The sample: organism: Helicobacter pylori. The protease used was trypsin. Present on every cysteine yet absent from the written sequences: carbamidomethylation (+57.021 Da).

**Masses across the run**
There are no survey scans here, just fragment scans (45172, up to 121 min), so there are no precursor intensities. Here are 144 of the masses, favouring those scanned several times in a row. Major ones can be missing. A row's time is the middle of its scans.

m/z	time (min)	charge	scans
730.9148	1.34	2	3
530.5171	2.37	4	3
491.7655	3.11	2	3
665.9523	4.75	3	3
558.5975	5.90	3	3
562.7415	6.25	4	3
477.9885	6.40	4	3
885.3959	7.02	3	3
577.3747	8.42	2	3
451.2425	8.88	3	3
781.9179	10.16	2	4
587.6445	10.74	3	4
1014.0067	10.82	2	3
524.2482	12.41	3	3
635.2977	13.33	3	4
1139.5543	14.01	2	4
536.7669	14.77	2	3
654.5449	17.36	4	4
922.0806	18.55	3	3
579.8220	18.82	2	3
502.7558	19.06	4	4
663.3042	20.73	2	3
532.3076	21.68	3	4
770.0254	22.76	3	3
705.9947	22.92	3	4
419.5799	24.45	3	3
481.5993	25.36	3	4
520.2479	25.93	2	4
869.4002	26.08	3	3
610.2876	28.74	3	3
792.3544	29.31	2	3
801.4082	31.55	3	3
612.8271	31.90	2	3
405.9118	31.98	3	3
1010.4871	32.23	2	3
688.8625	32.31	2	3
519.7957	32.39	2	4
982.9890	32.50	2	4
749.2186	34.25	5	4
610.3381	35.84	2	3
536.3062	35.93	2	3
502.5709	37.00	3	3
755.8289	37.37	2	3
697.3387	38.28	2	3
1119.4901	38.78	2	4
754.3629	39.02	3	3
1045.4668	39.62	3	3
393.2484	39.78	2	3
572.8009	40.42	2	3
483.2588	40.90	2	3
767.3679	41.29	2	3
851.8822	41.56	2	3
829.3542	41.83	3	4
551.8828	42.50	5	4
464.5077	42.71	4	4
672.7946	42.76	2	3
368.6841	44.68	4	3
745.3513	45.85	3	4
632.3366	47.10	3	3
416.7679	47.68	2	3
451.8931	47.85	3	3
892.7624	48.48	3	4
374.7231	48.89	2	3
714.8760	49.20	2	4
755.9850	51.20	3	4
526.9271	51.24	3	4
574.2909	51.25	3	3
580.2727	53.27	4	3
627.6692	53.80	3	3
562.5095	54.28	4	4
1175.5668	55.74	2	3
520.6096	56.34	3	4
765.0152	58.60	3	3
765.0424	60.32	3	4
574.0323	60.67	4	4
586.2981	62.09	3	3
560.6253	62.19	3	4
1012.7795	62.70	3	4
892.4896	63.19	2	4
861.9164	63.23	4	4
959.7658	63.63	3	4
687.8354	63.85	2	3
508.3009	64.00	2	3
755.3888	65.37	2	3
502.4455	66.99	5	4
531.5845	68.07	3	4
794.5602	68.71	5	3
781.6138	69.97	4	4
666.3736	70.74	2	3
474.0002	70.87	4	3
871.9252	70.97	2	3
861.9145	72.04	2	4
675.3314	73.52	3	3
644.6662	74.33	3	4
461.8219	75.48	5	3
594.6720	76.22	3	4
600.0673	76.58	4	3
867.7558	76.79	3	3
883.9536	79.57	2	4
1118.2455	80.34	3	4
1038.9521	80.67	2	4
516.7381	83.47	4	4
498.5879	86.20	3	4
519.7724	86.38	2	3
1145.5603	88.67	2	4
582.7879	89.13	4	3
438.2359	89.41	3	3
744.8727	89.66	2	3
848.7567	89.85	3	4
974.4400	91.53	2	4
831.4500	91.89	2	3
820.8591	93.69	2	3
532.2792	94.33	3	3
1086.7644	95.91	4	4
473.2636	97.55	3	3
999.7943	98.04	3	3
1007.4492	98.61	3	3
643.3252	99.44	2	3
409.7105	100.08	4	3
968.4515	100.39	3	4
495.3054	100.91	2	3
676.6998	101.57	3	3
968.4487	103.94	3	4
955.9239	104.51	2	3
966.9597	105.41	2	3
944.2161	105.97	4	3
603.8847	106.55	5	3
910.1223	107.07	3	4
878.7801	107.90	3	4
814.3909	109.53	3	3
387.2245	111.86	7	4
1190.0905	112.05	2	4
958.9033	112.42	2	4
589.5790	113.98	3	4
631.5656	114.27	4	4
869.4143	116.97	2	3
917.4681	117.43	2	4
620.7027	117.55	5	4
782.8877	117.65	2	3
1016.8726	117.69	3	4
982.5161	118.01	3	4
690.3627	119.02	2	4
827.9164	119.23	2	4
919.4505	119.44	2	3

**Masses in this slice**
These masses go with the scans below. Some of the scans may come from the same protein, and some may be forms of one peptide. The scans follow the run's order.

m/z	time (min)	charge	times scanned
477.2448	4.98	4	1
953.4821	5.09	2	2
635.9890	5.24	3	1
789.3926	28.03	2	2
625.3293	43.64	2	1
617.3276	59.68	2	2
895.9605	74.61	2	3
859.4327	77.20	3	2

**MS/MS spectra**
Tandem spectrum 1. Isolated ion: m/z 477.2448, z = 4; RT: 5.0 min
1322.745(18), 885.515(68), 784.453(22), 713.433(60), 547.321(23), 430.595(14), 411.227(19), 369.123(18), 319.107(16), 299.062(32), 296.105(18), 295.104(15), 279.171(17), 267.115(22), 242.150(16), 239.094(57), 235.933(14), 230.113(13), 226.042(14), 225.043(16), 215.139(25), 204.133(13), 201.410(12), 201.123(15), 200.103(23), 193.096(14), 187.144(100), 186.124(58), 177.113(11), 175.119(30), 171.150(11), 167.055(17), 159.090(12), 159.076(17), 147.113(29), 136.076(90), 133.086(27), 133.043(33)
Rank 1: SACSQCITITAPLRAEK
Probability correct: 0.90
Protein: 5'-nucleotidase SurE (surE, A0ABD7CCJ2)
Matched peaks:
y1: 147.113
y6: 713.433
y8: 885.515
b2: 159.076
b3: 319.107
immonium C(cam): 133.043

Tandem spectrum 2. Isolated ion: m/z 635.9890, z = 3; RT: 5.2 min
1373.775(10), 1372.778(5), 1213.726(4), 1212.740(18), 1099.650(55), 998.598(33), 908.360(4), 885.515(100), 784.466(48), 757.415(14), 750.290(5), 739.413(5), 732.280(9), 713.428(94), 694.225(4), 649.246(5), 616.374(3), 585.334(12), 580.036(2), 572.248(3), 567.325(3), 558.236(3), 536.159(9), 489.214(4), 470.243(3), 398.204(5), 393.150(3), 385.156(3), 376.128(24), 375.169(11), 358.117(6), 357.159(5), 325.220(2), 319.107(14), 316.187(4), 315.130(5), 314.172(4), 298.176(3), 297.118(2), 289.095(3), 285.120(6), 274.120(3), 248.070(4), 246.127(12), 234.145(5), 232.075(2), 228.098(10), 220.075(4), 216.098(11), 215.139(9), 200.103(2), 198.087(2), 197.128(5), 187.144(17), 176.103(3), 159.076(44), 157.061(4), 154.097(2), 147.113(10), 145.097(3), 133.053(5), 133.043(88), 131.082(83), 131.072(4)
The same neutral mass as scan 1, in a different charge state and at about the same time. Recurring here: scan 1's b2, b3, y1, y6 and y8.
Rank 1: SACSQCITITAPLRAEK
Probability correct: 0.99
Protein: 5'-nucleotidase SurE (surE, A0ABD7CCJ2)
Matched peaks:
y1: 147.113
y5: 616.374
y6: 713.428
y7: 784.466
y8: 885.515
y9: 998.598
y10: 1099.650
y11: 1212.740
y12: 1372.778
b2: 159.076
b3: 319.107
b6: 694.225
b8: 908.360
a2: 131.082
int. IT-CO: 187.144
int. IT-H2O: 197.128
int. SQ-H2O: 198.087
int. IT: 215.139
int. SQ: 216.098
int. CS-CO: 220.075
int. AC: 232.075
int. CI-CO: 246.127
int. CS: 248.070
int. CI: 274.120
int. QC: 289.095
int. TIT-H2O: 298.176
int. TIT: 316.187
int. CIT-H2O: 357.159
int. CSQ-H2O: 358.117
int. CIT: 375.169
int. CSQ: 376.128
int. SQCI: 489.214
int. CSQC: 536.159
int. PLRAE: 567.325
immonium C(cam): 133.043

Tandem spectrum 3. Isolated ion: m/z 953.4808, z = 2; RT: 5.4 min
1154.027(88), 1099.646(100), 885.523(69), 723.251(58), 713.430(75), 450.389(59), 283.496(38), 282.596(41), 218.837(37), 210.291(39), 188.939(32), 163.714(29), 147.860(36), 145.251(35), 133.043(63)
The same neutral mass as scan 2, at another charge and at about the same time. Shared peaks include scan 2's y6, y8 and y10.
Rank 1: SACSQCITITAPLRAEK
Probability correct: 0.60
Protein: 5'-nucleotidase SurE (surE, A0ABD7CCJ2), if the peptide is right
Matched peaks:
y6: 713.430
y8: 885.523
y10: 1099.646
immonium C(cam): 133.043

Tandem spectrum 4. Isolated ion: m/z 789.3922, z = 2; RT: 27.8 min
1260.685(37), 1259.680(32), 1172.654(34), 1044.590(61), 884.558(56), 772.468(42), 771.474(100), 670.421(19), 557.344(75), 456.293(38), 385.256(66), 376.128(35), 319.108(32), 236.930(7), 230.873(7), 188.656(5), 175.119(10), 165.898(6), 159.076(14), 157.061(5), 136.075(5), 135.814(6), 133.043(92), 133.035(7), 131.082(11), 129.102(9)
Relative to scan 2, the neutral mass is about 328.18 Da lighter. Shared peaks include that scan's b2 and b3. Shifted by that mass: scan 2's y6 to 385.256 (y3 here), y7 to 456.293 (y4 here), y8 to 557.344 (y5 here), y9 to 670.421 (y6 here), y10 to 771.474 (y7 here).
Rank 1: SACSQCITITAPLR
Probability correct: 0.99
Protein: 5'-nucleotidase SurE (surE, A0ABD7CCJ2)
Matched peaks:
y1: 175.119
y3: 385.256
y4: 456.293
y5: 557.344
y6: 670.421
y7: 771.474
y8: 884.558
y9: 1044.590
y10: 1172.654
y11: 1259.680
b2: 159.076
b3: 319.108
a2: 131.082
int. CSQ: 376.128
immonium C(cam): 133.043
y11 M+1: 1260.685

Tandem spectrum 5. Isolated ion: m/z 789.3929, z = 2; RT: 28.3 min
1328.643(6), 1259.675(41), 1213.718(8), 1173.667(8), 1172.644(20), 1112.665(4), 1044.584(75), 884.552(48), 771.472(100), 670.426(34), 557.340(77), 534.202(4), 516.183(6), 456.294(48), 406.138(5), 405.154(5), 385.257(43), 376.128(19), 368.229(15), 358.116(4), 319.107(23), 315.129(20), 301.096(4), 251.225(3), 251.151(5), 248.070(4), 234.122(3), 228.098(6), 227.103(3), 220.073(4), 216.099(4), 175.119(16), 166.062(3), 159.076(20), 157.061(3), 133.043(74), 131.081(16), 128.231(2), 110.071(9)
The same precursor as scan 4. Shared peaks include scan 4's y4, y5, y6, y7, y8, y9, y10 and y11.
Rank 1: SACSQCITITAPLR
Probability correct: 0.99
Protein: 5'-nucleotidase SurE (surE, A0ABD7CCJ2)
Matched peaks:
y1: 175.119
y3: 385.257
y4: 456.294
y5: 557.340
y6: 670.426
y7: 771.472
y8: 884.552
y9: 1044.584
y10: 1172.644
y11: 1259.675
b2: 159.076
b3: 319.107
b4: 406.138
b5: 534.202
y3-NH3: 368.229
b3-H2O: 301.096
b5-H2O: 516.183
a2: 131.081
int. SQ: 216.099
int. CS-CO: 220.073
int. CS: 248.070
int. CSQ-H2O: 358.116
int. CSQ: 376.128
immonium C(cam): 133.043

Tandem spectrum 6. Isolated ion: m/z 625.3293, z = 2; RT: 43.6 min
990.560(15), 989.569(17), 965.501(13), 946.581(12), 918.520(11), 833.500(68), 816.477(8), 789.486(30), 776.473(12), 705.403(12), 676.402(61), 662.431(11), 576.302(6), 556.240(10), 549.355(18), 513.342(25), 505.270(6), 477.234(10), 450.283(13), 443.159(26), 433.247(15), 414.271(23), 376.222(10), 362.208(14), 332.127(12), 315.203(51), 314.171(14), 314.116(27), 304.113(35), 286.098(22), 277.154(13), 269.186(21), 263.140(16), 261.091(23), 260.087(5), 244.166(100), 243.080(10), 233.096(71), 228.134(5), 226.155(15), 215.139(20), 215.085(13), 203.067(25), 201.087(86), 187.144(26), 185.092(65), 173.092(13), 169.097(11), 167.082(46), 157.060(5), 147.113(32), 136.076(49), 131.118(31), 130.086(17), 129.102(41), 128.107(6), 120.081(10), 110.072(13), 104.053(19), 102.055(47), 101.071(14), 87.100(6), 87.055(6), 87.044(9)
Rank 1: EMAEIYVVAPK
Probability correct: 0.99
Protein: 5'-nucleotidase SurE (surE, A0ABD7CCJ2)
Matched peaks:
y1: 147.113
y2: 244.166
y3: 315.203
y4: 414.271
y5: 513.342
y6: 676.402
y7: 789.486
y9: 989.569
b2: 261.091
b3: 332.127
y1-H2O: 129.102
y1-NH3: 130.086
y2-H2O: 226.155
b2-H2O: 243.080
b3-H2O: 314.116
b4-H2O: 443.159
b5-H2O: 556.240
a1: 102.055
a2: 233.096
int. AP: 169.097
int. AE-CO: 173.092
int. AE: 201.087
int. YV: 263.140
int. IY: 277.154
int. AEI: 314.171
int. YVV: 362.208
int. IYV: 376.222
int. YVVA: 433.247
int. AEIY: 477.234
immonium M: 104.053
immonium Y: 136.076

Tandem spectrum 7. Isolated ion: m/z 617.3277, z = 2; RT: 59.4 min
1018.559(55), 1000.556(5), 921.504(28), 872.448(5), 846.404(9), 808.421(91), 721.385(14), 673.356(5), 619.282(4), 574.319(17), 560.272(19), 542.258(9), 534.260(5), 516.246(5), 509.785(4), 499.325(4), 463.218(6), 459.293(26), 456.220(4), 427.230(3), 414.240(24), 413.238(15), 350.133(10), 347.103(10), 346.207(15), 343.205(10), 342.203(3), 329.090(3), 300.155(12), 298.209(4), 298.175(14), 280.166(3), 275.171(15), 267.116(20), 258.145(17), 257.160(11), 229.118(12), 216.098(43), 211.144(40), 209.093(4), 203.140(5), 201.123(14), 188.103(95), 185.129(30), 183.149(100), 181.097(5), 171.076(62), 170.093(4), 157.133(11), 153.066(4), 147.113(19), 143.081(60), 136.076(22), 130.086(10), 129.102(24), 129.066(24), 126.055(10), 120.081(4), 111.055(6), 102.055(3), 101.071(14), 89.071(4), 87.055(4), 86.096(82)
Rank 1: NTPLSFDLAQK
Probability correct: 0.99
Protein: 5'-nucleotidase SurE (surE, A0ABD7CCJ2)
Matched peaks:
y1: 147.113
y2: 275.171
y3: 346.207
y4: 459.293
y5: 574.319
y6: 721.385
y7: 808.421
y8: 921.504
y9: 1018.559
y9²⁺: 509.785
b2: 216.098
y1-H2O: 129.102
y1-NH3: 130.086
y2-H2O: 257.160
y2-NH3: 258.145
y9-H2O: 1000.556
a1: 87.055
a2: 188.103
int. LA-CO: 157.133
int. PL-CO: 183.149
int. LA: 185.129
int. LS: 201.123
int. PL: 211.144
int. DL: 229.118
int. PLS-H2O: 280.166
int. PLS: 298.175
int. DLA: 300.155
int. SFD: 350.133
int. LSFD: 463.218
int. PLSFD: 560.272
int. PLSFDL: 673.356
immonium L/I: 86.096
immonium Q: 101.071
immonium F: 120.081

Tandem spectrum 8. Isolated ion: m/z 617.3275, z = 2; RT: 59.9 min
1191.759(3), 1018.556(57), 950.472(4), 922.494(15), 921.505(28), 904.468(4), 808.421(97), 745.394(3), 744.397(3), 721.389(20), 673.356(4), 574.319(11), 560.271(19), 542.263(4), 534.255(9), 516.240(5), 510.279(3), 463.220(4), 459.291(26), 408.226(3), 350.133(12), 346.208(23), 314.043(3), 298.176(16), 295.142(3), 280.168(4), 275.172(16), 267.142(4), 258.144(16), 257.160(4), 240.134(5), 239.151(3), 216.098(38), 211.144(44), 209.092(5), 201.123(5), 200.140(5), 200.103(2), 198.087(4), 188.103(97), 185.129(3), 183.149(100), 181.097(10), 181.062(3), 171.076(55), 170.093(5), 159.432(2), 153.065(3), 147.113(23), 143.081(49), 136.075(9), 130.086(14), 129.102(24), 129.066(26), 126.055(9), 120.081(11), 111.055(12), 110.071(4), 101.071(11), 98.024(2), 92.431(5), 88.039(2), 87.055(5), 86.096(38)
Same precursor as scan 7. Shared peaks include that scan's y2, y3, y4, y5, y6, y7, y8 and y9.
Rank 1: NTPLSFDLAQK
Probability correct: 0.99
Protein: 5'-nucleotidase SurE (surE, A0ABD7CCJ2)
Matched peaks:
y1: 147.113
y2: 275.172
y3: 346.208
y4: 459.291
y5: 574.319
y6: 721.389
y7: 808.421
y8: 921.505
y9: 1018.556
b2: 216.098
y1-H2O: 129.102
y1-NH3: 130.086
y2-H2O: 257.160
y2-NH3: 258.144
b2-H2O: 198.087
b3-H2O: 295.142
b4-H2O: 408.226
a1: 87.055
a2: 188.103
int. PL-CO: 183.149
int. LA: 185.129
int. AQ: 200.103
int. LS: 201.123
int. PL: 211.144
int. PLS-H2O: 280.168
int. PLS: 298.176
int. SFD: 350.133
int. LSFD: 463.220
int. PLSFD: 560.271
int. PLSFDL: 673.356
immonium L/I: 86.096
immonium D: 88.039
immonium Q: 101.071
immonium F: 120.081

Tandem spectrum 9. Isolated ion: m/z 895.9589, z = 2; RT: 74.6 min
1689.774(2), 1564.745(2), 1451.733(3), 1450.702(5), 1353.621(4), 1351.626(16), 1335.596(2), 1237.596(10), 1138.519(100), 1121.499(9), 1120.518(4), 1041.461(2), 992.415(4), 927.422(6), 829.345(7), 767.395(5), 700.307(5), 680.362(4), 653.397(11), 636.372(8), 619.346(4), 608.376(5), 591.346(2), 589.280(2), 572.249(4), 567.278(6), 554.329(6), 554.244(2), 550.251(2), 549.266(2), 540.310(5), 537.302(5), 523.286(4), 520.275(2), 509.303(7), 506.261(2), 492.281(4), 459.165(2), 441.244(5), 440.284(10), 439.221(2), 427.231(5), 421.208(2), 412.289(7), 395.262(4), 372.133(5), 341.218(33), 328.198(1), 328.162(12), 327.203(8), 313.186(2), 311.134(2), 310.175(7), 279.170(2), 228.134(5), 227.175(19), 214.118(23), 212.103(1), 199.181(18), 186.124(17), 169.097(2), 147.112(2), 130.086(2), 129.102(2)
Rank 1: LLNVNVPNCSLQEYK
Probability correct: 0.99
Protein: 5'-nucleotidase SurE (surE, A0ABD7CCJ2)
Matched peaks:
y1: 147.112
y2: 310.175
y3: 439.221
y4: 567.278
y5: 680.362
y6: 767.395
y7: 927.422
y8: 1041.461
y9: 1138.519
y10: 1237.596
y11: 1351.626
y12: 1450.702
y13: 1564.745
b2: 227.175
b3: 341.218
b4: 440.284
b5: 554.329
b6: 653.397
y1-H2O: 129.102
y1-NH3: 130.086
y3-H2O: 421.208
y4-H2O: 549.266
y4-NH3: 550.251
y9-H2O: 1120.518
y9-NH3: 1121.499
b5-NH3: 537.302
b6-NH3: 636.372
a2: 199.181
a4: 412.289
int. NV-CO: 186.124
int. PN: 212.103
int. NV: 214.118
int. LN: 228.134
int. VNV: 313.186
int. LNV: 327.203
int. NVN: 328.162
int. PNC: 372.133
int. NVNV: 427.231
int. LNVN: 441.244
int. PNCS: 459.165
int. PNCSL: 572.249
int. PNCSLQ: 700.307

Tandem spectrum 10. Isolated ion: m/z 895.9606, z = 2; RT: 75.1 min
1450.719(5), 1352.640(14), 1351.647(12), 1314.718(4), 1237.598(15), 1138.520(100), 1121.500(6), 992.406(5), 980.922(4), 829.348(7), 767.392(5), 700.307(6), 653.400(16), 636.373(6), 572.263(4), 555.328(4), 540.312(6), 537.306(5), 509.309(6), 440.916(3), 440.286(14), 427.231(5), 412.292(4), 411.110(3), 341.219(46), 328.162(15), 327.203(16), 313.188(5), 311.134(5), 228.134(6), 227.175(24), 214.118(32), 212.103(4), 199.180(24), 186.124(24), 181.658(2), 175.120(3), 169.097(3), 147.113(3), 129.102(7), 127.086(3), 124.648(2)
The same precursor as scan 9. Recurring here: that scan's b4, b6, y1, y6, y9, y10, y11 and y12.
Rank 1: LLNVNVPNCSLQEYK
Probability correct: 0.99
Protein: 5'-nucleotidase SurE (surE, A0ABD7CCJ2)
Matched peaks:
y1: 147.113
y6: 767.392
y9: 1138.520
y10: 1237.598
y11: 1351.647
y12: 1450.719
b2: 227.175
b3: 341.219
b4: 440.286
b6: 653.400
y1-H2O: 129.102
y9-NH3: 1121.500
b5-NH3: 537.306
b6-NH3: 636.373
a2: 199.180
a4: 412.292
int. NV-CO: 186.124
int. PN: 212.103
int. NV: 214.118
int. LN: 228.134
int. VNV: 313.188
int. LNV: 327.203
int. NVN: 328.162
int. NVNV: 427.231
int. PNCSLQ: 700.307
y11 M+1: 1352.640

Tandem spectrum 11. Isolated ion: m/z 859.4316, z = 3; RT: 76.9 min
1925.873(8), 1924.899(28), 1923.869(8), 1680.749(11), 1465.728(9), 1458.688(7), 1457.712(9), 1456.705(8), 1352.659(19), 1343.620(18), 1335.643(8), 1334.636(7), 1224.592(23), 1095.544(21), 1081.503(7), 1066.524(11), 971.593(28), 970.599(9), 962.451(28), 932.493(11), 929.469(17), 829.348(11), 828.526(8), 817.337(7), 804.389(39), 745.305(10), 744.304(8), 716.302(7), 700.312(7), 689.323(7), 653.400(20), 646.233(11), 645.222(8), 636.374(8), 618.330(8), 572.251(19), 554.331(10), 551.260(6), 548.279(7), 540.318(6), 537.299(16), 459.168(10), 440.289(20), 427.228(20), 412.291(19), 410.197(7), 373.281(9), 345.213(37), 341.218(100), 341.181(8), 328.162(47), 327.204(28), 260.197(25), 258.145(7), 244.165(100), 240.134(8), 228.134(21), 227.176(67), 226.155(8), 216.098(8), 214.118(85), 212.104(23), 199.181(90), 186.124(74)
Against scan 10, the neutral mass is about 785.37 Da heavier. Shared peaks include scan 10's b2, b3, b4 and b6. Moved by the same mass: that scan's y1 to 932.493 (y8 here), y9 to 1923.869 (y16 here).
Rank 1: LLNVNVPNCSLQEYKGECITPK
Probability correct: 0.99
Protein: 5'-nucleotidase SurE (surE, A0ABD7CCJ2)
Matched peaks:
y2: 244.165
y3: 345.213
y5: 618.330
y7: 804.389
y8: 932.493
y9: 1095.544
y9²⁺: 548.279
y10: 1224.592
y11: 1352.659
y12: 1465.728
y16: 1923.869
y16²⁺: 962.451
b2: 227.176
b3: 341.218
b4: 440.289
b5: 554.331
b6: 653.400
y2-H2O: 226.155
y3-H2O: 327.204
y11-H2O: 1334.636
y11-NH3: 1335.643
b5-NH3: 537.299
b6-NH3: 636.374
a2: 199.181
a4: 412.291
int. KG: 186.124
int. PN: 212.104
int. NV: 214.118
int. LN: 228.134
int. NVN: 328.162
int. NVNV: 427.228
int. PNCS: 459.168
int. PNCSL: 572.251
int. PNCSLQ: 700.312

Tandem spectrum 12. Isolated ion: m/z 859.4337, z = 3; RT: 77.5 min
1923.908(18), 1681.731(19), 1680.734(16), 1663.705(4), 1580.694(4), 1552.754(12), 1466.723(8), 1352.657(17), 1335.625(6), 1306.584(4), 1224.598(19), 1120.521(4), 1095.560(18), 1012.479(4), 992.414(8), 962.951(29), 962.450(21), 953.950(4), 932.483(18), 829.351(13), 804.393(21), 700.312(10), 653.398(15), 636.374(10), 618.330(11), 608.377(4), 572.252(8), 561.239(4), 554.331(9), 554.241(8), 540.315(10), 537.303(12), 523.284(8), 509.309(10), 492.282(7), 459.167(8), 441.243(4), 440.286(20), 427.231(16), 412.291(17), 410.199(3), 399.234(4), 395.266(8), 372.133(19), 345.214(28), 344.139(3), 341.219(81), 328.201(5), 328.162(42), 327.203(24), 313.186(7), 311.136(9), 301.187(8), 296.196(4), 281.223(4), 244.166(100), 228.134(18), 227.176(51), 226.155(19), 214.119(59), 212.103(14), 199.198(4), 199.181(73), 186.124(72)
The same precursor as scan 11. Recurring here: that scan's y5, y7, y8, y9, y10, y11, y16 and y16²⁺.
Rank 1: LLNVNVPNCSLQEYKGECITPK
Probability correct: 0.99
Protein: 5'-nucleotidase SurE (surE, A0ABD7CCJ2)
Matched peaks:
y2: 244.166
y3: 345.214
y5: 618.330
y7: 804.393
y8: 932.483
y9: 1095.560
y10: 1224.598
y11: 1352.657
y13: 1552.754
y16: 1923.908
y16²⁺: 962.450
b2: 227.176
b3: 341.219
b4: 440.286
b5: 554.331
b6: 653.398
y2-H2O: 226.155
y3-H2O: 327.203
y11-NH3: 1335.625
y16-NH3²⁺: 953.950
b5-NH3: 537.303
b6-NH3: 636.374
a2: 199.181
a4: 412.291
int. KG: 186.124
int. PN: 212.103
int. NV: 214.119
int. LN: 228.134
int. VNV: 313.186
int. NVN: 328.162
int. PNC: 372.133
int. NVNV: 427.231
int. LNVN: 441.243
int. PNCS: 459.167
int. PNCSL: 572.252
int. PNCSLQ: 700.312
y16²⁺ M+1: 962.951

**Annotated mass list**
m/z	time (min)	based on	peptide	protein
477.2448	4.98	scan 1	SACSQCITITAPLRAEK	surE
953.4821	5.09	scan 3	SACSQCITITAPLRAEK (uncertain)	surE, if the peptide is right
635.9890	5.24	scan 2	SACSQCITITAPLRAEK	surE
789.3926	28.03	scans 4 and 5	SACSQCITITAPLR	surE
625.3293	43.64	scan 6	EMAEIYVVAPK	surE
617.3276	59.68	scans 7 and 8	NTPLSFDLAQK	surE
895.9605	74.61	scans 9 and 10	LLNVNVPNCSLQEYK	surE
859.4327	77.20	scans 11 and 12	LLNVNVPNCSLQEYKGECITPK	surE

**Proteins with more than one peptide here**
- Scans 1, 2, 4, 5, 6, 7, 8, 9, 10, 11 and 12: 6 peptides of 5'-nucleotidase SurE (surE, A0ABD7CCJ2). These scans cover residues 26-36, 40-56, 138-148 and 169-190 of its 267 residues. Scan 3 may belong here too.